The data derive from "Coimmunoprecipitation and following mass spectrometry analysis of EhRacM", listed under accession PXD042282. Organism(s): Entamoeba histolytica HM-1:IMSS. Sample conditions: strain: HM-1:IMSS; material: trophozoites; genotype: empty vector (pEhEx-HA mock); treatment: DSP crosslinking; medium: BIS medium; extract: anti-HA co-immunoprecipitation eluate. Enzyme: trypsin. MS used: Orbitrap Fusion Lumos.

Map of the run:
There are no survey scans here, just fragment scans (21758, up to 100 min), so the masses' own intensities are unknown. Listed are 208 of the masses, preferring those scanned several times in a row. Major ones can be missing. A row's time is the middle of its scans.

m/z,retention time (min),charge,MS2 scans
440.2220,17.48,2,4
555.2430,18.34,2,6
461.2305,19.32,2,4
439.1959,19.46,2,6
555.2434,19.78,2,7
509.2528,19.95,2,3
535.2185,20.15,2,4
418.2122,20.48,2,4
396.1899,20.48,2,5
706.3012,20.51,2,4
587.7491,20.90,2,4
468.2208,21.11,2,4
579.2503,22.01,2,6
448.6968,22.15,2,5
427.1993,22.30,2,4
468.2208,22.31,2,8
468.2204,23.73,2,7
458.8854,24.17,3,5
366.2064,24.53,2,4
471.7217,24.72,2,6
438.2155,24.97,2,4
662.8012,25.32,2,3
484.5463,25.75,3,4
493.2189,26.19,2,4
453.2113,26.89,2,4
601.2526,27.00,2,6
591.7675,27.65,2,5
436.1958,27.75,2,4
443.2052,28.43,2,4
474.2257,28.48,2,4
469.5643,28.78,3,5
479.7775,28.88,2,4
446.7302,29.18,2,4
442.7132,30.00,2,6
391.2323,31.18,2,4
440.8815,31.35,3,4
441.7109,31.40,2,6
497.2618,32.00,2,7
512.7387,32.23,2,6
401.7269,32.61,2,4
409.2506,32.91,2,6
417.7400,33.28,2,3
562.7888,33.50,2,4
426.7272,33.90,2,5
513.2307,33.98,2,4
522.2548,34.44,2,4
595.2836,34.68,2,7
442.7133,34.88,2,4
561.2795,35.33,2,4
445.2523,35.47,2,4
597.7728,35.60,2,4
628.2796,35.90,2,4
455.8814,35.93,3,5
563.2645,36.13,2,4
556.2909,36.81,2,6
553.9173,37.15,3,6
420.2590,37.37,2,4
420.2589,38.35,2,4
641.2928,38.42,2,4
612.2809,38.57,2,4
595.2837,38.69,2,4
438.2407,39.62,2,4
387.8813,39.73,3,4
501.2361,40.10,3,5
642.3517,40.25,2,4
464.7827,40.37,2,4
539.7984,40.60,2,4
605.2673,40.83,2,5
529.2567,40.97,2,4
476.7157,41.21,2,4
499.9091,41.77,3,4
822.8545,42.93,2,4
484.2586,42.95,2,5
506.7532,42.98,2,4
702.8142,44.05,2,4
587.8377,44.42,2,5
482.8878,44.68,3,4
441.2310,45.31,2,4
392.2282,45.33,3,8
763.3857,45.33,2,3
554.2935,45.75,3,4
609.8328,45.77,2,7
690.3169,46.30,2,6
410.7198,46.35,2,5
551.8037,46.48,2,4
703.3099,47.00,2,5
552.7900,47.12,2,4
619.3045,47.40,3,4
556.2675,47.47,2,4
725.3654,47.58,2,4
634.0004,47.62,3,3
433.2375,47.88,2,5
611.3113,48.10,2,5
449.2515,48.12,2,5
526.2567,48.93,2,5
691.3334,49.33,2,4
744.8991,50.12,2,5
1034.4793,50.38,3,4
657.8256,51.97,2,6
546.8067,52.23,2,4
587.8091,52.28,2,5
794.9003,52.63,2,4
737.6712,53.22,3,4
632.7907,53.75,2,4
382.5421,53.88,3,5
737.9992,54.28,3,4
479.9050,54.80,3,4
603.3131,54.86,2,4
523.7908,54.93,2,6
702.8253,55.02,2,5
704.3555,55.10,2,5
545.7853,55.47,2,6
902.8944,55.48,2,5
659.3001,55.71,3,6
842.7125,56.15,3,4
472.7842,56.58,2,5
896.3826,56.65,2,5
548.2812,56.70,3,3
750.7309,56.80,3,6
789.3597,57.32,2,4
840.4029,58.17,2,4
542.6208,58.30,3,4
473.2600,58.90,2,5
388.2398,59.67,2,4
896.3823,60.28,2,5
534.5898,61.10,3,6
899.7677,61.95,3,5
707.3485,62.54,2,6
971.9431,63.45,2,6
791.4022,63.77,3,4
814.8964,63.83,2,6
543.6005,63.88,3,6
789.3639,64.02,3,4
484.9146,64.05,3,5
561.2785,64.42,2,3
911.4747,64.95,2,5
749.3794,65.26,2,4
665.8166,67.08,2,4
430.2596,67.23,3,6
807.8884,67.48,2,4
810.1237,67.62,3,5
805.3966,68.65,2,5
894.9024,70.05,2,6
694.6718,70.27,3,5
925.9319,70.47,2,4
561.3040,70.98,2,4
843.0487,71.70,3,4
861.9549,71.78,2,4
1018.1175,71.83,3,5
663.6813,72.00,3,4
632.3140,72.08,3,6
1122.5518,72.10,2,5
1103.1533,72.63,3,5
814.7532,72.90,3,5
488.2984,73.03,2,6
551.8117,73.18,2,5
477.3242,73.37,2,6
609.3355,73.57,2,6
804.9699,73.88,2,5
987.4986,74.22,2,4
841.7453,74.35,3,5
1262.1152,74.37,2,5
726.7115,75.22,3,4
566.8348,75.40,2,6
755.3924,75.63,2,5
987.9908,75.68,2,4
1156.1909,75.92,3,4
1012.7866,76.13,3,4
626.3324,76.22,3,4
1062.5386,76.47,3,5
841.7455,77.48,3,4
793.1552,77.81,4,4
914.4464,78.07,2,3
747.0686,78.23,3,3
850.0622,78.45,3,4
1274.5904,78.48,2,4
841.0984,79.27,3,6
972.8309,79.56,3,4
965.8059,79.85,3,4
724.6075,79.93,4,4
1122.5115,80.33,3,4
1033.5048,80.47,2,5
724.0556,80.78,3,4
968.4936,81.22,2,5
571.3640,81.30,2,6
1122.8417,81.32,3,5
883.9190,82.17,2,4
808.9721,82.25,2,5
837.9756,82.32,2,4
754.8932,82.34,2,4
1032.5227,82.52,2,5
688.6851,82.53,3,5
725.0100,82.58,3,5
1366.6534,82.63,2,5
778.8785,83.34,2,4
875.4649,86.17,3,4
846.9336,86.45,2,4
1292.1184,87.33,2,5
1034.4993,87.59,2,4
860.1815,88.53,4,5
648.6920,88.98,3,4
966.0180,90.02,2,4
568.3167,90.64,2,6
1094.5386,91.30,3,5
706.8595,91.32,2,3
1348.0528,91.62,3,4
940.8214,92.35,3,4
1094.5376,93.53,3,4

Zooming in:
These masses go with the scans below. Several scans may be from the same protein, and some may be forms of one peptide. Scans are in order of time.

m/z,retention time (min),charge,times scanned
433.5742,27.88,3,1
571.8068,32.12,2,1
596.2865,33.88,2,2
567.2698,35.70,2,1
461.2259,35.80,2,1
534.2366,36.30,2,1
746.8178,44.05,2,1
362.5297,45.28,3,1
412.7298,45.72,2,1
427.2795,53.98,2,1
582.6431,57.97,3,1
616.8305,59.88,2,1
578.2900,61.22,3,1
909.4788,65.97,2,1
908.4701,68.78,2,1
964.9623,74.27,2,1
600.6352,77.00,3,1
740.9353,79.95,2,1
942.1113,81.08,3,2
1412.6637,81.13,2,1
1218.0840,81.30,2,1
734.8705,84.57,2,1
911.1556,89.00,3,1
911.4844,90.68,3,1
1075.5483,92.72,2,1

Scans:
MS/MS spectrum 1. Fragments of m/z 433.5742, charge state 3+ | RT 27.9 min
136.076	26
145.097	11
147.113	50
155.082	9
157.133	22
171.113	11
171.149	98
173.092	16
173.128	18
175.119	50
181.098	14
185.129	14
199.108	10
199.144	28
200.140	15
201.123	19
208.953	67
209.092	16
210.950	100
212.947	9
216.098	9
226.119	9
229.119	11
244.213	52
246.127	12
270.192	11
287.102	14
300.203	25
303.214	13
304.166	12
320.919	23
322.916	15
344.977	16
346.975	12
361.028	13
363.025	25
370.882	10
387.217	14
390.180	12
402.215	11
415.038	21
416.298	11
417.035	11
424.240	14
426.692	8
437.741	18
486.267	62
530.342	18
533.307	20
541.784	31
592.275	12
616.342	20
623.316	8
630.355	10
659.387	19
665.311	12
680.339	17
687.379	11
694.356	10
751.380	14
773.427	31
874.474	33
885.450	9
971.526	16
Peaks accounted for: 175.119 -> y1; 303.214 -> y2; 416.298 -> y3; 530.342 -> y4; 659.387 -> y5; 773.427 -> y6; 387.217 -> y6^2+; 874.474 -> y7; 437.741 -> y7^2+; 971.526 -> y8; 486.267 -> y8^2+; 199.144 -> b2; 200.140 -> y3-NH3^2+; 541.784 -> y9-H2O^2+; 171.149 -> a2
Match: VVEPTNENIKR
Posterior probability: 99%

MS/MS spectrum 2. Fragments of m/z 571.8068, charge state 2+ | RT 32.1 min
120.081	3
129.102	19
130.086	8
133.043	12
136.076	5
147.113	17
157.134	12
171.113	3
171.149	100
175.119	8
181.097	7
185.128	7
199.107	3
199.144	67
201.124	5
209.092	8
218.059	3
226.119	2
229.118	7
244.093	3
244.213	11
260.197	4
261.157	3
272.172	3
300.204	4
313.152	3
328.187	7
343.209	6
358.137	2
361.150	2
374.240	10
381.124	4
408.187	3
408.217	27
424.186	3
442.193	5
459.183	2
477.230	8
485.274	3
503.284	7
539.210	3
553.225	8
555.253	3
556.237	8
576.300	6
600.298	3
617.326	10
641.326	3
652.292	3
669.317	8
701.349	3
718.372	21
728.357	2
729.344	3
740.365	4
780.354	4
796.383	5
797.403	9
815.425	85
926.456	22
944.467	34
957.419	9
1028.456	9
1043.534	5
Compared with scan 1, the neutral mass is about 156.10 Da lighter. Recurring here: scan 1's b2. Moved by the same mass: scan 1's y2 to 147.113 (y1 here), y3 to 260.197 (y2 here), y4 to 374.240 (y3 here), y5 to 503.284 (y4 here), y6 to 617.326 (y5 here).
Peaks accounted for: 147.113 -> y1; 260.197 -> y2; 374.240 -> y3; 503.284 -> y4; 617.326 -> y5; 718.372 -> y6; 815.425 -> y7; 408.217 -> y7^2+; 944.467 -> y8; 1043.534 -> y9; 199.144 -> b2; 328.187 -> b3; 129.102 -> y1-H2O; 130.086 -> y1-NH3; 485.274 -> y4-H2O; 600.298 -> y5-NH3; 701.349 -> y6-NH3; 926.456 -> y8-H2O; 171.149 -> a2; 171.113 -> PT-CO internal; 181.097 -> PT-H2O internal; 199.107 -> PT internal; 201.124 -> VE-CO internal; 229.118 -> VE internal; 244.093 -> NE internal; 313.152 -> PTN internal; 358.137 -> NEN internal; 442.193 -> EPTN internal; 459.183 -> TNEN internal; 556.237 -> PTNEN internal; 669.317 -> PTNENI internal
Match: VVEPTNENIK
Posterior probability: 99%

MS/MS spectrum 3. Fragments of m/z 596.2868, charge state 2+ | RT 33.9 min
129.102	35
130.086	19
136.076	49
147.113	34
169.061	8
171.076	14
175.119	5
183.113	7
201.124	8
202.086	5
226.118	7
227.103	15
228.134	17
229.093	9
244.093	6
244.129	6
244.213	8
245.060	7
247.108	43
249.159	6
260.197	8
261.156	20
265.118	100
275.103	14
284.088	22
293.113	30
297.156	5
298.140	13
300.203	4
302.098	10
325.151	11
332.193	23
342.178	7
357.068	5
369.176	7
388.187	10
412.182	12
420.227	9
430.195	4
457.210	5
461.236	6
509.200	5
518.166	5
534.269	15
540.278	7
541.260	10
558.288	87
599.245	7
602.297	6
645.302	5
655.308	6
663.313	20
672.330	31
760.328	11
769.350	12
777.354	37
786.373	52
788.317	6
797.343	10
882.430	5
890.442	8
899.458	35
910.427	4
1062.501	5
Peaks accounted for: 147.113 -> y1; 261.156 -> y2; 332.193 -> y3; 461.236 -> y4; 558.288 -> y5; 672.330 -> y6; 786.373 -> y7; 899.458 -> y8; 293.113 -> b2; 129.102 -> y1-H2O; 130.086 -> y1-NH3; 244.129 -> y2-NH3; 540.278 -> y5-H2O; 541.260 -> y5-NH3; 655.308 -> y6-NH3; 769.350 -> y7-NH3; 882.430 -> y8-NH3; 275.103 -> b2-H2O; 388.187 -> b3-H2O; 265.118 -> a2; 227.103 -> PE internal; 228.134 -> LN internal; 229.093 -> NN internal; 298.140 -> PEA internal; 342.178 -> LNN internal; 412.182 -> NPEA internal; 136.076 -> immonium Y
Match: EYLNNPEANK
Posterior probability: 99%

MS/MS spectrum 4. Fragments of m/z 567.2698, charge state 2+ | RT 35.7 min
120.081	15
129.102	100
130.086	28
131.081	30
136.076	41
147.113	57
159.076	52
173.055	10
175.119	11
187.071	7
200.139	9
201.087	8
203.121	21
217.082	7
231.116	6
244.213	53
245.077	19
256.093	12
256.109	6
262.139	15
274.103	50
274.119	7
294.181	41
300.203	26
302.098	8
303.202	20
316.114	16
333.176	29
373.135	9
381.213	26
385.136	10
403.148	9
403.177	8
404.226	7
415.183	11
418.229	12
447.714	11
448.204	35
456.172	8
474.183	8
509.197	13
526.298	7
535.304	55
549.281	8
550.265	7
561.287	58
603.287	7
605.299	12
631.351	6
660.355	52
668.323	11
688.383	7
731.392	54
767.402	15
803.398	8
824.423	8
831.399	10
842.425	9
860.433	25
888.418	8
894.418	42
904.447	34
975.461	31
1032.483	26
Peaks accounted for: 147.113 -> y1; 262.139 -> y2; 333.176 -> y3; 448.204 -> y4; 561.287 -> y5; 660.355 -> y6; 731.392 -> y7; 860.433 -> y8; 975.461 -> y9; 1032.483 -> y10; 159.076 -> b2; 274.103 -> b3; 403.148 -> b4; 474.183 -> b5; 129.102 -> y1-H2O; 130.086 -> y1-NH3; 842.425 -> y8-H2O; 256.093 -> b3-H2O; 385.136 -> b4-H2O; 456.172 -> b5-H2O; 668.323 -> b7-H2O; 131.081 -> a2; 173.055 -> GD internal; 187.071 -> DA internal; 201.087 -> EA internal; 217.082 -> DE-CO internal; 245.077 -> DE internal; 302.098 -> GDE internal; 316.114 -> DEA internal; 373.135 -> GDEA internal; 415.183 -> DEAV internal
Match: TGDEAVLDADK
Posterior probability: 99%

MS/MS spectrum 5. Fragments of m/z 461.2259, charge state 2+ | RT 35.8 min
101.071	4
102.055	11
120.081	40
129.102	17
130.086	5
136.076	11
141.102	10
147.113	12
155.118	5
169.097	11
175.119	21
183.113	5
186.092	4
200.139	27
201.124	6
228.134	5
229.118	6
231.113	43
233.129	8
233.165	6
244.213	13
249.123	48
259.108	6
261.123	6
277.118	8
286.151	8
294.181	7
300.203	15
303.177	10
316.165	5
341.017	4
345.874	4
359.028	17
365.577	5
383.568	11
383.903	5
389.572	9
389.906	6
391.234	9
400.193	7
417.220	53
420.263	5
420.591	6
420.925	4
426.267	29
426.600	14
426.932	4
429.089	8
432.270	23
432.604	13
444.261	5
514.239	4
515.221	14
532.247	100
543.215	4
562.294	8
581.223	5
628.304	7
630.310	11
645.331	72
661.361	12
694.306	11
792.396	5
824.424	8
Peaks accounted for: 175.119 -> y1; 303.177 -> y2; 417.220 -> y3; 532.247 -> y4; 645.331 -> y5; 792.396 -> y6; 277.118 -> b2; 286.151 -> y2-NH3; 400.193 -> y3-NH3; 514.239 -> y4-H2O; 515.221 -> y4-NH3; 628.304 -> y5-NH3; 259.108 -> b2-H2O; 102.055 -> a1; 249.123 -> a2; 201.124 -> LD-CO internal; 229.118 -> LD internal; 101.071 -> immonium Q; 120.081 -> immonium F
Match: EFLDNQR
Posterior probability: 99%

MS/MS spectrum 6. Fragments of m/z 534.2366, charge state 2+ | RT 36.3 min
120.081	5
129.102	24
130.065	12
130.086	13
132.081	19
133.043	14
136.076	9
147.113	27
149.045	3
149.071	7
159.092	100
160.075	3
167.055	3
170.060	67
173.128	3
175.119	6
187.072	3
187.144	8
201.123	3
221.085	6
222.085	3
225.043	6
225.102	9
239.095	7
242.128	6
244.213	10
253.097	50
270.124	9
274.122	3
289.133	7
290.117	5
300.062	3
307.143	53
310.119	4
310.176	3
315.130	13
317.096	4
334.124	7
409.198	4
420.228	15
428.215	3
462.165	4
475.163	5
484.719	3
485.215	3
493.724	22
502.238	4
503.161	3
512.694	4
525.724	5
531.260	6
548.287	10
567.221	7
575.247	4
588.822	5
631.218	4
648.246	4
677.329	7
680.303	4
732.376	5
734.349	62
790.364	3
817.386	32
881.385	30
Peaks accounted for: 147.113 -> y1; 307.143 -> y2; 420.228 -> y3; 548.287 -> y4; 677.329 -> y5; 734.349 -> y6; 881.385 -> y7; 334.124 -> b2; 648.246 -> b5; 129.102 -> y1-H2O; 130.086 -> y1-NH3; 289.133 -> y2-H2O; 290.117 -> y2-NH3; 531.260 -> y4-NH3; 817.386 -> y7-CH4SO; 270.124 -> b2-CH4SO; 631.218 -> b5-NH3; 502.238 -> precursor-CH4SO^2+; 525.724 -> precursor-NH3^2+; 187.072 -> GE internal; 274.122 -> IC[+57.0215] internal; 315.130 -> GEQ internal; 428.215 -> GEQI internal; 462.165 -> M[+15.9949]GEQ internal; 133.043 -> immonium C(cam); 159.092 -> immonium W
Match: WM[+15.9949]GEQIC[+57.0215]K
Posterior probability: 99%

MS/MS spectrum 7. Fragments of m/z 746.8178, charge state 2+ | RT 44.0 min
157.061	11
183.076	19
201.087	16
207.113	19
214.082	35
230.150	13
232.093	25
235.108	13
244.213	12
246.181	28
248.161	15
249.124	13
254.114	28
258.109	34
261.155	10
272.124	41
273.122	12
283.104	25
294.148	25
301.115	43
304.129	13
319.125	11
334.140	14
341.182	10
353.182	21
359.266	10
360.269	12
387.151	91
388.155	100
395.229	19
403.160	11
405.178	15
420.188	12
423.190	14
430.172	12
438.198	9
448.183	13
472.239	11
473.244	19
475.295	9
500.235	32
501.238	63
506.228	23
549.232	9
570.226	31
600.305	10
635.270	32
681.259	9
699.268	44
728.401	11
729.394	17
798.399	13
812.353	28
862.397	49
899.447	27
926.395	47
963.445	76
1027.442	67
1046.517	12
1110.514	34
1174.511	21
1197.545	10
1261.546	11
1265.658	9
Peaks accounted for: 294.148 -> y2; 423.190 -> y3; 570.226 -> y4; 699.268 -> y5; 812.353 -> y6; 926.395 -> y7; 1027.442 -> y8; 1174.511 -> y9; 1261.546 -> y10; 232.093 -> b3; 319.125 -> b4; 230.150 -> y2-CH4SO; 405.178 -> y3-H2O; 506.228 -> y4-CH4SO; 635.270 -> y5-CH4SO; 681.259 -> y5-H2O; 862.397 -> y7-CH4SO; 963.445 -> y8-CH4SO; 1110.514 -> y9-CH4SO; 1197.545 -> y10-CH4SO; 214.082 -> b3-H2O; 301.115 -> b4-H2O; 448.183 -> b5-H2O; 549.232 -> b6-H2O
Match: SGSSFTNLEM[+15.9949]EM[+15.9949]K
Posterior probability: 99%

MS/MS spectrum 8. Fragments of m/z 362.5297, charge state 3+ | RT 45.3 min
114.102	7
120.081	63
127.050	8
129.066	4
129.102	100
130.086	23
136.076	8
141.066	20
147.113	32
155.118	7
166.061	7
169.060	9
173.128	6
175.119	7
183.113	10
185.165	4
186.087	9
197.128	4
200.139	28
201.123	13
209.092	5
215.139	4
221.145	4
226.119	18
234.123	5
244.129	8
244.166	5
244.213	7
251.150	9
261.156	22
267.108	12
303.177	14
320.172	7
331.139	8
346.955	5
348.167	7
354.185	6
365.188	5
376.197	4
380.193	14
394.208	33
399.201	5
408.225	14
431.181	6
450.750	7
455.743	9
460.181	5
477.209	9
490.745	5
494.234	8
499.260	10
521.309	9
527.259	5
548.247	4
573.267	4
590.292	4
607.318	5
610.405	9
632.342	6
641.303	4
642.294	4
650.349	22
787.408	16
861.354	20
Peaks accounted for: 147.113 -> y1; 261.156 -> y2; 408.225 -> y3; 521.309 -> y4; 650.349 -> y5; 787.408 -> y6; 394.208 -> y6^2+; 450.750 -> y7^2+; 186.087 -> b2; 129.102 -> y1-H2O; 130.086 -> y1-NH3; 244.129 -> y2-NH3; 632.342 -> y5-H2O; 499.260 -> y8-NH3^2+; 169.060 -> b2-NH3; 548.247 -> b5-NH3; 380.193 -> IHE internal; 494.234 -> NIHE internal; 527.259 -> HELF internal; 120.081 -> immonium F
Match: ANIHELFNK
Posterior probability: 99%

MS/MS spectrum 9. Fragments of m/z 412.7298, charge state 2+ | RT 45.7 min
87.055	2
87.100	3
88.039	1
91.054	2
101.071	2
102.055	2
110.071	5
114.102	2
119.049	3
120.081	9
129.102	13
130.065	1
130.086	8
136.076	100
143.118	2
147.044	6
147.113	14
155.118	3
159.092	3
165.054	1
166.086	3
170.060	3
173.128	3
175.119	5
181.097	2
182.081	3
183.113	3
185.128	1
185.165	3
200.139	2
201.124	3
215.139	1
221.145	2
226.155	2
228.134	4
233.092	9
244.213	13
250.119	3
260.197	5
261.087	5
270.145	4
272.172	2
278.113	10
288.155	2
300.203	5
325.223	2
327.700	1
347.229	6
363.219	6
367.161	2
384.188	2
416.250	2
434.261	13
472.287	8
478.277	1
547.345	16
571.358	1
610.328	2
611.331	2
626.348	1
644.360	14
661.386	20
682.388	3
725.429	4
Peaks accounted for: 147.113 -> y1; 260.197 -> y2; 347.229 -> y3; 434.261 -> y4; 547.345 -> y5; 661.386 -> y6; 278.113 -> b2; 129.102 -> y1-H2O; 130.086 -> y1-NH3; 416.250 -> y4-H2O; 644.360 -> y6-NH3; 261.087 -> b2-NH3; 250.119 -> a2; 173.128 -> LS-CO internal; 183.113 -> LS-H2O internal; 200.139 -> NL-CO internal; 201.124 -> LS internal; 228.134 -> NL internal; 270.145 -> LSS-H2O internal; 288.155 -> LSS internal; 87.055 -> immonium N; 136.076 -> immonium Y
Match: YNLSSLK
Posterior probability: 99%

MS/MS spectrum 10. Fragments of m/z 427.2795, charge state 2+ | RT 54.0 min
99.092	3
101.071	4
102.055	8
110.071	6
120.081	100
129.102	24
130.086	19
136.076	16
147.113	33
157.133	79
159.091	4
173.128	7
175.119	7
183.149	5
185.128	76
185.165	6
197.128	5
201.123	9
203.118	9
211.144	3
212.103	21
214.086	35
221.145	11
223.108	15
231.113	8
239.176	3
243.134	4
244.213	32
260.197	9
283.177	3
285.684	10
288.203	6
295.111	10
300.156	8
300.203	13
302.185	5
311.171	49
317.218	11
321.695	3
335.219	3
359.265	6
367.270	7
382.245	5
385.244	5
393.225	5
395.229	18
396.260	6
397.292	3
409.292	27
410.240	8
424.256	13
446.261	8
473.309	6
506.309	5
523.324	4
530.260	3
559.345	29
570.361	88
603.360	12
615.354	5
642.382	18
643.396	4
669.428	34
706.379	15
Peaks accounted for: 147.113 -> y1; 260.197 -> y2; 359.265 -> y3; 473.309 -> y4; 570.361 -> y5; 285.684 -> y5^2+; 669.428 -> y6; 335.219 -> y6^2+; 185.128 -> b2; 129.102 -> y1-H2O; 130.086 -> y1-NH3; 157.133 -> a2; 311.171 -> VPN internal; 410.240 -> VPNV internal; 424.256 -> LVPN internal
Match: ALVPNVIK
Posterior probability: 99%
Likely co-fragmented peptide: FM[+15.9949]LEGIK/2 at m/z 427.23, with 295.111 -> b2; 317.218 -> y3; 446.261 -> y4; 559.345 -> y5; 706.379 -> y6

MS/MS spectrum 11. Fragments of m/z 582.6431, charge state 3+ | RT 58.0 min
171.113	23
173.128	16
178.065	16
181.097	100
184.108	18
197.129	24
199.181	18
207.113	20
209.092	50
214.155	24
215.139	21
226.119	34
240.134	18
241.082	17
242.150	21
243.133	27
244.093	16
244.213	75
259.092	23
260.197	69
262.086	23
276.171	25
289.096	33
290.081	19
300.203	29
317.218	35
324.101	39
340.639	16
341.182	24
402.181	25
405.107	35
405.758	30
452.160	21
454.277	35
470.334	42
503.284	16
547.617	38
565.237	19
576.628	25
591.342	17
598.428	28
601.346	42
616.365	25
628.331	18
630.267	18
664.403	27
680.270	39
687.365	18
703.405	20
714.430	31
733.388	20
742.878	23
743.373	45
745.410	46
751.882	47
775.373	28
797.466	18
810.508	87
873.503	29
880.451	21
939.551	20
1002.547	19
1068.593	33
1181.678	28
Peaks accounted for: 260.197 -> y2; 470.334 -> y4; 598.428 -> y5; 810.508 -> y7; 405.758 -> y7^2+; 939.551 -> y8; 1068.593 -> y9; 1181.678 -> y10; 591.342 -> y10^2+; 324.101 -> b2; 452.160 -> b3; 703.405 -> y12-NH3^2+; 341.182 -> PDK internal; 402.181 -> C[+57.0215]QL internal; 664.403 -> PDKPLI internal
Match: YC[+57.0215]QLLEEPDKPLIK
Posterior probability: 99%

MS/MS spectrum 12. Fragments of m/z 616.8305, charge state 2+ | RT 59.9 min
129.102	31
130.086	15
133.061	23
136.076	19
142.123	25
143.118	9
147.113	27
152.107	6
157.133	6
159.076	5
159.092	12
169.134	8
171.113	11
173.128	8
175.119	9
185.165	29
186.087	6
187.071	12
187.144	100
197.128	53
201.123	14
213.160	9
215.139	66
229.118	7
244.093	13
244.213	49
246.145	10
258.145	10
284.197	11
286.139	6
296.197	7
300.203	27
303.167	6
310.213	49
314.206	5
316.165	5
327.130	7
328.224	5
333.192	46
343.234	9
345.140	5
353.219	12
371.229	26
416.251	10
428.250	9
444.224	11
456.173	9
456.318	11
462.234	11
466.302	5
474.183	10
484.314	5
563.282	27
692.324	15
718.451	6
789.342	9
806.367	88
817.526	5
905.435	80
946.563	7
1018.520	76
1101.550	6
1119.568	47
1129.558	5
Peaks accounted for: 147.113 -> y1; 333.192 -> y2; 462.234 -> y3; 563.282 -> y4; 692.324 -> y5; 806.367 -> y6; 905.435 -> y7; 1018.520 -> y8; 1119.568 -> y9; 215.139 -> b2; 328.224 -> b3; 129.102 -> y1-H2O; 130.086 -> y1-NH3; 316.165 -> y2-NH3; 444.224 -> y3-H2O; 789.342 -> y6-NH3; 1101.550 -> y9-H2O; 197.128 -> b2-H2O; 310.213 -> b3-H2O; 187.144 -> a2; 185.165 -> LV-CO internal; 213.160 -> LV internal; 244.093 -> NE internal; 296.197 -> TLV-H2O internal; 314.206 -> TLV internal; 327.130 -> NET-H2O internal; 345.140 -> NET internal; 428.250 -> TLVN internal; 474.183 -> NETE internal; 159.092 -> immonium W
Match: ITLVNETEWK
Posterior probability: 99%

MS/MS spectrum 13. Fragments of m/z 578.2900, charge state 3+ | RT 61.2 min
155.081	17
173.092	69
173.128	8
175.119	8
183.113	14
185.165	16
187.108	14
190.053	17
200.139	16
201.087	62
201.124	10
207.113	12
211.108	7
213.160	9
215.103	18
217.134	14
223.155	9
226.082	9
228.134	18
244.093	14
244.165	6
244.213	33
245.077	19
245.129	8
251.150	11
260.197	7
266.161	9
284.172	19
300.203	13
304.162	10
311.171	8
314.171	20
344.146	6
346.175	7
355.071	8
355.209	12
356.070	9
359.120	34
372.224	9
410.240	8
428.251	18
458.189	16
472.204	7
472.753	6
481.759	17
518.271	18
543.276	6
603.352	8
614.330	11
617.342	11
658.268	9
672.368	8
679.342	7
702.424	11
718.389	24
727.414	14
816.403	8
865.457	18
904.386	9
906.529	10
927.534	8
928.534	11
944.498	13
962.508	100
Peaks accounted for: 284.172 -> y2; 355.209 -> y3; 518.271 -> y4; 617.342 -> y5; 718.389 -> y6; 865.457 -> y7; 962.508 -> y8; 481.759 -> y8^2+; 201.087 -> b2; 658.268 -> b6; 266.161 -> y2-H2O; 944.498 -> y8-H2O; 472.753 -> y8-H2O^2+; 173.092 -> a2; 344.146 -> EVD internal; 346.175 -> PFT internal; 359.120 -> DEN internal; 458.189 -> VDEN internal; 472.204 -> DENI internal; 679.342 -> PFTVYA internal
Match: AEVDENIPFTVYAHK
Posterior probability: 99%
Likely co-fragmented peptide: LNTVIWPSPK/2 at m/z 577.83, with 228.134 -> b2; 244.165 -> y2; 428.251 -> b4; 614.330 -> y5; 727.414 -> b6; 927.534 -> y8

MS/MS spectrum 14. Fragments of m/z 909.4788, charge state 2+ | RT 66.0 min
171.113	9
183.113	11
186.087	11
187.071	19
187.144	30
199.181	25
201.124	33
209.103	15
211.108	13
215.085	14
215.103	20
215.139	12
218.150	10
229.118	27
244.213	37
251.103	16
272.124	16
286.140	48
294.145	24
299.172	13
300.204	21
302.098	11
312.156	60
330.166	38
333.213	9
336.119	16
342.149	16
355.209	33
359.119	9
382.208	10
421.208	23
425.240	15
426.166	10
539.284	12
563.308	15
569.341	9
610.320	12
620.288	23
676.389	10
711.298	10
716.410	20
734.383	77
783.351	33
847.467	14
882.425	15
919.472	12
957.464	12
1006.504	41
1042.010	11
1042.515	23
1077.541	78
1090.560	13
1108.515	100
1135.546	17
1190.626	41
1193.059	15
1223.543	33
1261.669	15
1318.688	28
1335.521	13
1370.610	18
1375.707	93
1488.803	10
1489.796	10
Peaks accounted for: 333.213 -> y3; 563.308 -> y5; 676.389 -> y6; 919.472 -> y8; 1006.504 -> y9; 1077.541 -> y10; 1190.626 -> y11; 1261.669 -> y12; 1318.688 -> y13; 1375.707 -> y14; 1488.803 -> y15; 229.118 -> b2; 330.166 -> b3; 211.108 -> b2-H2O; 312.156 -> b3-H2O; 425.240 -> b4-H2O; 610.320 -> b7-H2O; 201.124 -> a2; 186.087 -> GGA internal; 299.172 -> IGGA internal; 1489.796 -> y15 M+1
Match: EVTIGGAIASNELTESVK
Posterior probability: 99%
Likely co-fragmented peptide: IGDYFDPEVYGEETGK/2 at m/z 909.91, with 171.113 -> b2; 286.140 -> b3; 620.288 -> y6; 711.298 -> b6; 783.351 -> y7; 882.425 -> y8; 1108.515 -> y10; 1223.543 -> y11; 1370.610 -> y12

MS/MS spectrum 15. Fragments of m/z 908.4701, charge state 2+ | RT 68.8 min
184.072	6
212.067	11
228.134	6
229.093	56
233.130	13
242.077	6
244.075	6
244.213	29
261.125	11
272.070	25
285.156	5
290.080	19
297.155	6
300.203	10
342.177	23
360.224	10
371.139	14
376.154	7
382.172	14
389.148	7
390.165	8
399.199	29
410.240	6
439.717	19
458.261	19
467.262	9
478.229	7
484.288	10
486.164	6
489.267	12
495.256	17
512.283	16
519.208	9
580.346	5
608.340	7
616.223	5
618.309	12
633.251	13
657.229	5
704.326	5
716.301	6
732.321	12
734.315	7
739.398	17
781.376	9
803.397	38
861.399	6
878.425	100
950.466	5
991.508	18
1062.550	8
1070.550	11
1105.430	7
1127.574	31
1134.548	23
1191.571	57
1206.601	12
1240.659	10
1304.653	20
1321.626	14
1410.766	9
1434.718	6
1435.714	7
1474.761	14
Peaks accounted for: 458.261 -> y4; 803.397 -> y7; 950.466 -> y8; 1134.548 -> y10; 1191.571 -> y11; 1304.653 -> y12; 1474.761 -> y14; 229.093 -> b2; 342.177 -> b3; 399.199 -> b4; 512.283 -> b5; 739.398 -> y7-CH4SO; 1070.550 -> y10-CH4SO; 1127.574 -> y11-CH4SO; 1240.659 -> y12-CH4SO; 1410.766 -> y14-CH4SO; 212.067 -> b2-NH3; 382.172 -> b4-NH3; 495.256 -> b5-NH3; 608.340 -> b6-NH3; 484.288 -> a5; 285.156 -> NIG internal
Match: NNIGLIGPSFPM[+15.9949]TPVDK
Posterior probability: 99%

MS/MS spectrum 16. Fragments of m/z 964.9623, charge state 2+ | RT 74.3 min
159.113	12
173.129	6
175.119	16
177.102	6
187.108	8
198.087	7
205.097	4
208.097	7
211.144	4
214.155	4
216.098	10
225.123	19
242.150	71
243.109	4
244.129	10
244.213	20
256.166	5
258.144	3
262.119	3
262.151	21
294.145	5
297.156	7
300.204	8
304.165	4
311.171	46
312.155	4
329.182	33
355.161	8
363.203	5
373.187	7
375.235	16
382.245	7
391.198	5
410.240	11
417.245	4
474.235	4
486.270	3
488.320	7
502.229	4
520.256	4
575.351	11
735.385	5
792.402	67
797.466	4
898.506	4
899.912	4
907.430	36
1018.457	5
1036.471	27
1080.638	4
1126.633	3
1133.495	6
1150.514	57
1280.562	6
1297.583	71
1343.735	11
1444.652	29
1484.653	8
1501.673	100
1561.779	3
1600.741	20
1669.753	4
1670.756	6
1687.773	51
Peaks accounted for: 175.119 -> y1; 262.151 -> y2; 375.235 -> y3; 488.320 -> y4; 575.351 -> y5; 735.385 -> y6; 792.402 -> y7; 907.430 -> y8; 1036.471 -> y9; 1150.514 -> y10; 1297.583 -> y11; 1444.652 -> y12; 1501.673 -> y13; 1600.741 -> y14; 1687.773 -> y15; 242.150 -> b2; 329.182 -> b3; 1018.457 -> y9-H2O; 1133.495 -> y10-NH3; 1280.562 -> y11-NH3; 1484.653 -> y13-NH3; 1669.753 -> y15-H2O; 1670.756 -> y15-NH3; 899.912 -> y16-NH3^2+; 225.123 -> b2-NH3; 311.171 -> b3-H2O; 312.155 -> b3-NH3; 410.240 -> b4-H2O; 214.155 -> a2; 159.113 -> SV-CO internal; 177.102 -> GF-CO internal; 187.108 -> SV internal; 198.087 -> QS-H2O internal; 205.097 -> GF internal; 216.098 -> QS internal; 244.129 -> SVG internal; 262.119 -> FN internal; 304.165 -> VGF internal; 391.198 -> SVGF internal; 474.235 -> C[+57.0215]SLL internal
Match: LQSVGFFNEDGC[+57.0215]SLLSR
Posterior probability: 99%

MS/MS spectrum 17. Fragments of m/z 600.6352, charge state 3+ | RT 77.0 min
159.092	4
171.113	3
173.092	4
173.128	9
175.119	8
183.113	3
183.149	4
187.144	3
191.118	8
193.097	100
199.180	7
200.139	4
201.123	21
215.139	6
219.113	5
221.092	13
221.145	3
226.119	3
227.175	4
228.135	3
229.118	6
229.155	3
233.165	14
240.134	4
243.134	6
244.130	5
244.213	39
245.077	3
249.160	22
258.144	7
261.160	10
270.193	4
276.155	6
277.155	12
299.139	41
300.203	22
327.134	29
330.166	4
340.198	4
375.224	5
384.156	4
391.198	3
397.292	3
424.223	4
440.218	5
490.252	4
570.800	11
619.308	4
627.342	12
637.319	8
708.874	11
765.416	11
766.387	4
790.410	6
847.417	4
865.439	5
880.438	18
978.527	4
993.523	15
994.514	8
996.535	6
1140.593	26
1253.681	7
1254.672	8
Peaks accounted for: 276.155 -> y2; 375.224 -> y3; 490.252 -> y4; 637.319 -> y5; 765.416 -> y6; 880.438 -> y7; 993.523 -> y8; 1140.593 -> y9; 570.800 -> y9^2+; 1253.681 -> y10; 627.342 -> y10^2+; 708.874 -> y11^2+; 790.410 -> y12^2+; 221.092 -> b2; 384.156 -> b3; 258.144 -> y2-H2O; 619.308 -> y5-H2O; 193.097 -> a2; 201.123 -> LD-CO internal; 229.118 -> LD internal; 233.165 -> IF-CO internal; 244.130 -> DK internal; 249.160 -> YI-CO internal; 261.160 -> IF internal; 277.155 -> YI internal; 299.139 -> YY-CO internal; 327.134 -> YY internal; 391.198 -> DKF internal; 424.223 -> YIF internal; 440.218 -> YYI internal
Match: GYYYIFLDKFDVEK
Posterior probability: 99%

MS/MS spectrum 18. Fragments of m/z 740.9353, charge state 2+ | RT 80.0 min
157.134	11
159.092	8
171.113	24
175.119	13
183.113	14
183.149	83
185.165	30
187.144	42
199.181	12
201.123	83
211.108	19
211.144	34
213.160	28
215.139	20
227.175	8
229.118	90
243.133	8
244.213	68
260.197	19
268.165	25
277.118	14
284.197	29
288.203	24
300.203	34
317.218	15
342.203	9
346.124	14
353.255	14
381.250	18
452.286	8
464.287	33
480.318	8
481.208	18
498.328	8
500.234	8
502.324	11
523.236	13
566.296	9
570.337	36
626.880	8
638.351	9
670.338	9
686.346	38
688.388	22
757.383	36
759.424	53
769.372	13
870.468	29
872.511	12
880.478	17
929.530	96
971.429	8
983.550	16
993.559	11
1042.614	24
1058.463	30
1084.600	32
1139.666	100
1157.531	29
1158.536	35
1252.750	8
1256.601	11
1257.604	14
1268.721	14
Peaks accounted for: 260.197 -> y2; 502.324 -> y4; 688.388 -> y6; 759.424 -> y7; 872.511 -> y8; 929.530 -> y9; 1042.614 -> y10; 1139.666 -> y11; 570.337 -> y11^2+; 1252.750 -> y12; 626.880 -> y12^2+; 229.118 -> b2; 342.203 -> b3; 211.108 -> b2-H2O; 201.123 -> a2; 268.165 -> PIG internal; 284.197 -> IGI internal; 381.250 -> LPIG internal; 452.286 -> PIGIA internal
Match: EVLPIGIAGELEIK
Posterior probability: 99%

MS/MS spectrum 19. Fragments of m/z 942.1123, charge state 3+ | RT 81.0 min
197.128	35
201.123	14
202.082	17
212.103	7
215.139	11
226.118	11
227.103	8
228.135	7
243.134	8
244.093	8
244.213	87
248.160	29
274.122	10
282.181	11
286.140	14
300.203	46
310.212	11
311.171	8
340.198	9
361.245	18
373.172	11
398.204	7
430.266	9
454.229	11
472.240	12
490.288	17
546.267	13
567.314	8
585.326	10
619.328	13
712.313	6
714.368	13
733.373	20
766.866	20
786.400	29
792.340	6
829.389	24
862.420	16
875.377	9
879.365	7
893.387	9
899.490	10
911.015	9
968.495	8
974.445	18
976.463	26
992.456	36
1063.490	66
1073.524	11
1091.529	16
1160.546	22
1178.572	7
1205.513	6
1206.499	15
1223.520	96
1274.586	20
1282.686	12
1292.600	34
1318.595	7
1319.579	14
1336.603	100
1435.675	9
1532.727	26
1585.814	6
Peaks accounted for: 248.160 -> y2; 361.245 -> y3; 490.288 -> y4; 619.328 -> y5; 733.373 -> y6; 862.420 -> y7; 976.463 -> y8; 1063.490 -> y9; 1223.520 -> y10; 1336.603 -> y11; 1435.675 -> y12; 1532.727 -> y13; 766.866 -> y13^2+; 472.240 -> b5; 585.326 -> b6; 714.368 -> b7; 829.389 -> b8; 992.456 -> b9; 1091.529 -> b10; 1292.600 -> b12; 1205.513 -> y10-H2O; 1206.499 -> y10-NH3; 1318.595 -> y11-H2O; 1319.579 -> y11-NH3; 282.181 -> b3-H2O; 454.229 -> b5-H2O; 567.314 -> b6-H2O; 974.445 -> b9-H2O; 1073.524 -> b10-H2O; 1160.546 -> b11-H2O; 1274.586 -> b12-H2O; 197.128 -> PV internal; 201.123 -> SL internal; 202.082 -> SN internal; 212.103 -> NP internal; 215.139 -> LT internal; 243.134 -> IE internal; 244.093 -> NE internal; 274.122 -> LC[+57.0215] internal; 286.140 -> LGD internal; 310.212 -> PVL internal; 311.171 -> NPV internal; 373.172 -> SLGD internal; 398.204 -> VSNP internal
Match: VSLGDIEDYVSNPVLC[+57.0215]SNENEELTK
Posterior probability: 99%

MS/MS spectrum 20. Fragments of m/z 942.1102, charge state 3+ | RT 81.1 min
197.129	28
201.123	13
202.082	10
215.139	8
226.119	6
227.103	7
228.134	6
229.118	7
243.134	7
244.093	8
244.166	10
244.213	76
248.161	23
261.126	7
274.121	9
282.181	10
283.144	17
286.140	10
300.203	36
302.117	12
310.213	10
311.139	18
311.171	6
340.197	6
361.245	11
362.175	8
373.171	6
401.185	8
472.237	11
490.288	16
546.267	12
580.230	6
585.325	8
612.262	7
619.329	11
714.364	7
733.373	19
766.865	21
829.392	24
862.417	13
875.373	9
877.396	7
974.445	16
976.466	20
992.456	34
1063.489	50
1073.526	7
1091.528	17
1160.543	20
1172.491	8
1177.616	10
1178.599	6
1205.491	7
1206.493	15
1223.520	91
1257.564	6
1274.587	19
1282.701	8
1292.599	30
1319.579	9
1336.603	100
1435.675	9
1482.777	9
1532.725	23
The same precursor as scan 19 and at about the same time. Shared peaks include that scan's y7, y8, y9, y10, y11, y12, y13 and y13^2+.
Peaks accounted for: 248.161 -> y2; 361.245 -> y3; 490.288 -> y4; 619.329 -> y5; 733.373 -> y6; 862.417 -> y7; 976.466 -> y8; 1063.489 -> y9; 1223.520 -> y10; 612.262 -> y10^2+; 1336.603 -> y11; 1435.675 -> y12; 1532.725 -> y13; 766.865 -> y13^2+; 472.237 -> b5; 585.325 -> b6; 714.364 -> b7; 829.392 -> b8; 992.456 -> b9; 1091.528 -> b10; 1292.599 -> b12; 1206.493 -> y10-NH3; 1319.579 -> y11-NH3; 282.181 -> b3-H2O; 974.445 -> b9-H2O; 1073.526 -> b10-H2O; 1160.543 -> b11-H2O; 1274.587 -> b12-H2O; 197.129 -> PV internal; 201.123 -> SL internal; 202.082 -> SN internal; 215.139 -> LT internal; 229.118 -> DI internal; 243.134 -> IE internal; 244.093 -> NE internal; 274.121 -> LC[+57.0215] internal; 286.140 -> LGD internal; 310.213 -> PVL internal; 311.171 -> NPV internal; 373.171 -> SLGD internal
Match: VSLGDIEDYVSNPVLC[+57.0215]SNENEELTK
Posterior probability: 99%

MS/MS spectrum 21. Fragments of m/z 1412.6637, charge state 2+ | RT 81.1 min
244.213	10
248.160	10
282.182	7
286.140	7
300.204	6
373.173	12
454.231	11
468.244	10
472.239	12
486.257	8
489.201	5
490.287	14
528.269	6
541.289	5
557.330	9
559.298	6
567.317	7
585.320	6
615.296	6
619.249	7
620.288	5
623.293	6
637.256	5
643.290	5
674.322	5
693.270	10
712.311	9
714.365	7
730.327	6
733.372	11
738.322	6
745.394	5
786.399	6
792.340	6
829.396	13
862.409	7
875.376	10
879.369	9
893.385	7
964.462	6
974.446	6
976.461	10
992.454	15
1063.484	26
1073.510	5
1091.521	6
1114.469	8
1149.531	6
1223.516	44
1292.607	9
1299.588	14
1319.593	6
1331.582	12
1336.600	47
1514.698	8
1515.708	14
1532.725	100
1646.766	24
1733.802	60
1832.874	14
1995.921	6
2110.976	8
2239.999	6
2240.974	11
Same neutral mass as scan 19, in a different charge state and at about the same time. The peaks in common include scan 19's y4, y6, y7, y8, y9, y10, y11 and y13.
Peaks accounted for: 248.160 -> y2; 490.287 -> y4; 733.372 -> y6; 862.409 -> y7; 976.461 -> y8; 1063.484 -> y9; 1223.516 -> y10; 1336.600 -> y11; 1532.725 -> y13; 1646.766 -> y14; 1733.802 -> y15; 1832.874 -> y16; 1995.921 -> y17; 2110.976 -> y18; 2239.999 -> y19; 1319.593 -> y23^2+; 472.239 -> b5; 585.320 -> b6; 714.365 -> b7; 829.396 -> b8; 992.454 -> b9; 1091.521 -> b10; 1292.607 -> b12; 1514.698 -> y13-H2O; 1515.708 -> y13-NH3; 282.182 -> b3-H2O; 454.231 -> b5-H2O; 567.317 -> b6-H2O; 974.446 -> b9-H2O; 1073.510 -> b10-H2O; 557.330 -> a6; 964.462 -> a9; 286.140 -> LGD internal; 373.173 -> SLGD internal
Match: VSLGDIEDYVSNPVLC[+57.0215]SNENEELTK
Posterior probability: 99%

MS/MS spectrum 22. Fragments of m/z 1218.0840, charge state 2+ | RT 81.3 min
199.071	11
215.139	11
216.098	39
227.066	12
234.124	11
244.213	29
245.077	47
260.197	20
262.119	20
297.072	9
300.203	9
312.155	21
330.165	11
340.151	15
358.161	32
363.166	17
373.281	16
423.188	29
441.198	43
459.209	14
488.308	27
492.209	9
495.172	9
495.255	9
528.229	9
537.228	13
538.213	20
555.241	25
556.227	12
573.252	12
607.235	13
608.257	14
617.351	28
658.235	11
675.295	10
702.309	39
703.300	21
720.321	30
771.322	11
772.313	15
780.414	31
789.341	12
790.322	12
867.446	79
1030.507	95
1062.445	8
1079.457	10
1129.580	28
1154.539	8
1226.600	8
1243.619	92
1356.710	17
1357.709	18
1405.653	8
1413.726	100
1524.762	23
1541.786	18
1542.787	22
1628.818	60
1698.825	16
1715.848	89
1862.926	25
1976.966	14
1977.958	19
Peaks accounted for: 260.197 -> y2; 373.281 -> y3; 488.308 -> y4; 617.351 -> y5; 780.414 -> y6; 867.446 -> y7; 1030.507 -> y8; 1129.580 -> y9; 1243.619 -> y10; 1356.710 -> y11; 1413.726 -> y12; 1541.786 -> y13; 1628.818 -> y14; 1715.848 -> y15; 1862.926 -> y16; 1976.966 -> y17; 245.077 -> b2; 358.161 -> b3; 459.209 -> b4; 573.252 -> b5; 720.321 -> b6; 1079.457 -> b10; 1405.653 -> b13; 1226.600 -> y10-NH3; 1524.762 -> y13-NH3; 1698.825 -> y15-NH3; 227.066 -> b2-H2O; 340.151 -> b3-H2O; 441.198 -> b4-H2O; 555.241 -> b5-H2O; 556.227 -> b5-NH3; 702.309 -> b6-H2O; 703.300 -> b6-NH3; 789.341 -> b7-H2O; 790.322 -> b7-NH3; 1062.445 -> b10-NH3; 330.165 -> a3; 215.139 -> IT internal; 216.098 -> TN internal; 234.124 -> NF-CO internal; 262.119 -> NF internal; 363.166 -> TNF internal; 495.172 -> SYED internal; 1357.709 -> y11 M+1; 1542.787 -> y13 M+1; 1977.958 -> y17 M+1
Match: EDITNFSSQGINVYSYEDLIK
Posterior probability: 99%

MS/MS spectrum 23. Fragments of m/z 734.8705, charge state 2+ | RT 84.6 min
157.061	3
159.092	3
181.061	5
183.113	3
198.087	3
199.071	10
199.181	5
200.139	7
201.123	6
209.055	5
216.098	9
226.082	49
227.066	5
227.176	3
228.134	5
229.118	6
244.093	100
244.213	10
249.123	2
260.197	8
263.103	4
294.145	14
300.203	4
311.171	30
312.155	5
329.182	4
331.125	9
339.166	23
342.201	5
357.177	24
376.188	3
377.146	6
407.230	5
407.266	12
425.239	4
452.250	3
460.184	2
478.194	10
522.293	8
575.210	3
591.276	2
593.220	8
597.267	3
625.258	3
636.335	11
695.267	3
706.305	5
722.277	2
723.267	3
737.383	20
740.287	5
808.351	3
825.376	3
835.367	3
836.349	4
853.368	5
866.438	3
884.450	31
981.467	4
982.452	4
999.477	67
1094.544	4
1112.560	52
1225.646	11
Peaks accounted for: 260.197 -> y2; 407.266 -> y3; 522.293 -> y4; 636.335 -> y5; 737.383 -> y6; 884.450 -> y7; 999.477 -> y8; 1112.560 -> y9; 1225.646 -> y10; 244.093 -> b2; 357.177 -> b3; 866.438 -> y7-H2O; 981.467 -> y8-H2O; 982.452 -> y8-NH3; 1094.544 -> y9-H2O; 226.082 -> b2-H2O; 227.066 -> b2-NH3; 339.166 -> b3-H2O; 452.250 -> b4-H2O; 216.098 -> a2; 329.182 -> a3; 199.181 -> IL-CO internal; 200.139 -> NI-CO internal; 201.123 -> LD-CO internal; 227.176 -> IL internal; 228.134 -> NI internal; 229.118 -> LD internal; 249.123 -> FT internal; 263.103 -> DF internal; 331.125 -> TND internal; 342.201 -> ILD internal; 376.188 -> LDF internal; 377.146 -> NDF internal; 478.194 -> DFTN internal
Match: ENILDFTNDFIK
Posterior probability: 99%

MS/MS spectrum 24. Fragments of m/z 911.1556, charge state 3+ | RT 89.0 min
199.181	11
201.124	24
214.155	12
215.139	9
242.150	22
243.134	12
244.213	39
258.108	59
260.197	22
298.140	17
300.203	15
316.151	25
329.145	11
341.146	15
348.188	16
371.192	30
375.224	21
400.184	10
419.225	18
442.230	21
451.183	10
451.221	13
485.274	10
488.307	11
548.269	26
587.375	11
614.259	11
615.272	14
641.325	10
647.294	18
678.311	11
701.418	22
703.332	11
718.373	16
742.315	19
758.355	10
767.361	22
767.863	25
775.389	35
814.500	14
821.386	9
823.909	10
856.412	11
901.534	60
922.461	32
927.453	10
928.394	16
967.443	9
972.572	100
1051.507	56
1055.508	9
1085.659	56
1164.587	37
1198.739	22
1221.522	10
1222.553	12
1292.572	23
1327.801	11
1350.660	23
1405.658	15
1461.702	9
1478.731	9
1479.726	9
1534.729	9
Peaks accounted for: 260.197 -> y2; 375.224 -> y3; 488.307 -> y4; 587.375 -> y5; 701.418 -> y6; 814.500 -> y7; 901.534 -> y8; 972.572 -> y9; 1085.659 -> y10; 1198.739 -> y11; 201.124 -> b2; 316.151 -> b3; 678.311 -> b6; 1292.572 -> b12; 1405.658 -> b13; 703.332 -> b13^2+; 767.361 -> b14^2+; 823.909 -> b15^2+; 298.140 -> b3-H2O; 758.355 -> b14-H2O^2+; 451.183 -> TDYA internal; 767.863 -> b14^2+ M+1
Match: VTDYAQNGDKEALQLLASLNVLDLK
Posterior probability: 99%
Likely co-fragmented peptide: DAAIAAGAPENC[+57.0215]IQWIEFGGIEASNK/3 at m/z 911.44, with 258.108 -> b3; 348.188 -> y3; 371.192 -> b4; 419.225 -> y4; 442.230 -> b5; 548.269 -> y5; 641.325 -> b8; 718.373 -> y7; 775.389 -> y8; 922.461 -> y9; 1051.507 -> y10; 1164.587 -> y11; 1350.660 -> y12; 1478.731 -> y13

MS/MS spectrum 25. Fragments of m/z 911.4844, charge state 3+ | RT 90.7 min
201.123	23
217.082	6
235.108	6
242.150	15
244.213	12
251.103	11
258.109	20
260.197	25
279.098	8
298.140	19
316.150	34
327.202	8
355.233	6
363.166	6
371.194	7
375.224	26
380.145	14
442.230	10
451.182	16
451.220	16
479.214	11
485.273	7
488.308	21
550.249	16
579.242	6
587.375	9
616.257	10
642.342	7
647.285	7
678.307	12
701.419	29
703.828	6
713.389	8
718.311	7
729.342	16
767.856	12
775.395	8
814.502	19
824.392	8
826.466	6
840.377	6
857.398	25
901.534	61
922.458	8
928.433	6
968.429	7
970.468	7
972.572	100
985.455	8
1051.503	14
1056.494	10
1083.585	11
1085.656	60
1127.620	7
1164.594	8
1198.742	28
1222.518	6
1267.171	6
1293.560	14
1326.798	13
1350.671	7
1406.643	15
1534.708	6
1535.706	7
Compared with scan 24, this peptide measures about 0.99 Da heavier. The peaks in common include that scan's y4, y5, y6, y7, y8, y9, y10 and y11. Shifted by that mass, divided by the ion's charge: that scan's b12 to 1293.560, b13 to 1406.643, b13^2+ to 703.828, b14^2+ to 767.856, b15^2+ to 824.392.
Peaks accounted for: 260.197 -> y2; 375.224 -> y3; 488.308 -> y4; 587.375 -> y5; 701.419 -> y6; 814.502 -> y7; 901.534 -> y8; 972.572 -> y9; 1085.656 -> y10; 1198.742 -> y11; 1326.798 -> y12; 1127.620 -> y21^2+; 201.123 -> b2; 316.150 -> b3; 479.214 -> b4; 550.249 -> b5; 678.307 -> b6; 1222.518 -> b11; 1293.560 -> b12; 647.285 -> b12^2+; 1406.643 -> b13; 703.828 -> b13^2+; 1534.708 -> b14; 767.856 -> b14^2+; 824.392 -> b15^2+; 1083.585 -> y20-NH3^2+; 298.140 -> b3-H2O; 451.220 -> a4; 217.082 -> TD internal; 235.108 -> YA internal; 242.150 -> LQ internal; 251.103 -> DY-CO internal; 279.098 -> DY internal; 327.202 -> LNV internal; 355.233 -> LQL internal; 363.166 -> YAQ internal; 380.145 -> TDY internal; 442.230 -> EALQ internal; 451.182 -> TDYA internal; 1535.706 -> b14 M+1
Match: VTDYAQN[+0.9840]GDKEALQLLASLNVLDLK
Posterior probability: 90%

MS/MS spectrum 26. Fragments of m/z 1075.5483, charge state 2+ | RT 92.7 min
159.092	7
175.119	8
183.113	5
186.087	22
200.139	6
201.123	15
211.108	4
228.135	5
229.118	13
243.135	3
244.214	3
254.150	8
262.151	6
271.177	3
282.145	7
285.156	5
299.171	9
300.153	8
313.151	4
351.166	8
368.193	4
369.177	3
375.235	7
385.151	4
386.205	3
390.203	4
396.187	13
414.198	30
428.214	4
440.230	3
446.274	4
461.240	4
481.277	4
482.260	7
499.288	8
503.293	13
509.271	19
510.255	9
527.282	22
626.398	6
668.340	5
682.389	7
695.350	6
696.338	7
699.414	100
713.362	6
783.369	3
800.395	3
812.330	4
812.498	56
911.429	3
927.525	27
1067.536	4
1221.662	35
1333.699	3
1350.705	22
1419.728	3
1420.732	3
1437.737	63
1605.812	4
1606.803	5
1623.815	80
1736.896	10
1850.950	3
Peaks accounted for: 175.119 -> y1; 262.151 -> y2; 375.235 -> y3; 446.274 -> y4; 503.293 -> y5; 699.414 -> y7; 812.498 -> y8; 927.525 -> y9; 1221.662 -> y11; 1350.705 -> y12; 1437.737 -> y13; 1623.815 -> y14; 1736.896 -> y15; 1850.950 -> y16; 229.118 -> b2; 300.153 -> b3; 414.198 -> b4; 527.282 -> b5; 713.362 -> b6; 800.395 -> b7; 682.389 -> y7-NH3; 1419.728 -> y13-H2O; 1605.812 -> y14-H2O; 1606.803 -> y14-NH3; 211.108 -> b2-H2O; 282.145 -> b3-H2O; 396.187 -> b4-H2O; 509.271 -> b5-H2O; 510.255 -> b5-NH3; 695.350 -> b6-H2O; 696.338 -> b6-NH3; 783.369 -> b7-NH3; 911.429 -> b8-H2O; 201.123 -> a2; 386.205 -> a4; 499.288 -> a5; 186.087 -> AN internal; 200.139 -> NI-CO internal; 228.135 -> NI internal; 254.150 -> PVG internal; 285.156 -> VAN internal; 299.171 -> ANI internal; 159.092 -> immonium W; 1420.732 -> y13-H2O M+1
Match: EVANIWSEFFDIPVGALSR
Posterior probability: 99%

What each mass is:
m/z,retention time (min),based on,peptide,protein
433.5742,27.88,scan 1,VVEPTNENIKR,"Acyl-coA synthetase, putative (C4M5D7)"
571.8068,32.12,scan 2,VVEPTNENIK,"Acyl-coA synthetase, putative (C4M5D7)"
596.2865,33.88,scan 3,EYLNNPEANK,"Acyl-coA synthetase, putative (C4M5D7)"
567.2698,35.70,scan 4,TGDEAVLDADK,"Acyl-coA synthetase, putative (C4M5D7)"
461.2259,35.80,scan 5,EFLDNQR,"Acyl-coA synthetase, putative (C4M5D7)"
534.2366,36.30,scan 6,WM[+15.9949]GEQIC[+57.0215]K,"Acyl-coA synthetase, putative (C4M5D7)"
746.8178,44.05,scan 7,SGSSFTNLEM[+15.9949]EM[+15.9949]K,"Acyl-coA synthetase, putative (C4M5D7)"
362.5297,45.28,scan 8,ANIHELFNK,"Acyl-coA synthetase, putative (C4M5D7)"
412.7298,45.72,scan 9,YNLSSLK,"Acyl-coA synthetase, putative (C4M5D7)"
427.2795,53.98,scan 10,ALVPNVIK,"Acyl-coA synthetase, putative (C4M5D7)"
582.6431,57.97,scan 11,YC[+57.0215]QLLEEPDKPLIK,"Acyl-coA synthetase, putative (C4M5D7)"
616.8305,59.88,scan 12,ITLVNETEWK,"Acyl-coA synthetase, putative (C4M5D7)"
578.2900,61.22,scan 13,AEVDENIPFTVYAHK,"Acyl-coA synthetase, putative (C4M5D7)"
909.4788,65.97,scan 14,EVTIGGAIASNELTESVK,"Acyl-coA synthetase, putative (C4M5D7)"
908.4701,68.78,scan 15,NNIGLIGPSFPM[+15.9949]TPVDK,"Acyl-coA synthetase, putative (C4M5D7)"
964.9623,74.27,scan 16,LQSVGFFNEDGC[+57.0215]SLLSR,"Acyl-coA synthetase, putative (C4M5D7)"
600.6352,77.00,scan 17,GYYYIFLDKFDVEK,"Acyl-coA synthetase, putative (C4M5D7)"
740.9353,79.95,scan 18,EVLPIGIAGELEIK,"Acyl-coA synthetase, putative (C4M5D7)"
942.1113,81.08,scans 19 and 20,VSLGDIEDYVSNPVLC[+57.0215]SNENEELTK,"Acyl-coA synthetase, putative (C4M5D7)"
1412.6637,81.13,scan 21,VSLGDIEDYVSNPVLC[+57.0215]SNENEELTK,"Acyl-coA synthetase, putative (C4M5D7)"
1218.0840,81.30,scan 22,EDITNFSSQGINVYSYEDLIK,"Acyl-coA synthetase, putative (C4M5D7)"
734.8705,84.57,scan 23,ENILDFTNDFIK,"Acyl-coA synthetase, putative (C4M5D7)"
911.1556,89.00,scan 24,VTDYAQNGDKEALQLLASLNVLDLK,"Acyl-coA synthetase, putative (C4M5D7)"
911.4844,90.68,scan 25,VTDYAQN[+0.9840]GDKEALQLLASLNVLDLK,"Acyl-coA synthetase, putative (C4M5D7)"
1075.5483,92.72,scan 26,EVANIWSEFFDIPVGALSR,"Acyl-coA synthetase, putative (C4M5D7)"

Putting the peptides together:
- Scans 1, 2, 3, 4, 5, 6, 7, 8, 9, 10, 11, 12, 13, 14, 15, 16, 17, 18, 19, 20, 21, 22, 23, 24, 25 and 26: 23 peptides of Acyl-coA synthetase, putative (EHI_131880, C4M5D7). These scans cover residues 9-37, 130-137, 152-172, 178-184, 255-268, 300-324, 374-387, 394-403, 414-424, 483-495, 560-578, 615-639, 647-666, 824-831, 873-889, 929-938, 941-965, 979-990 and 996-1012 of its 1014 residues.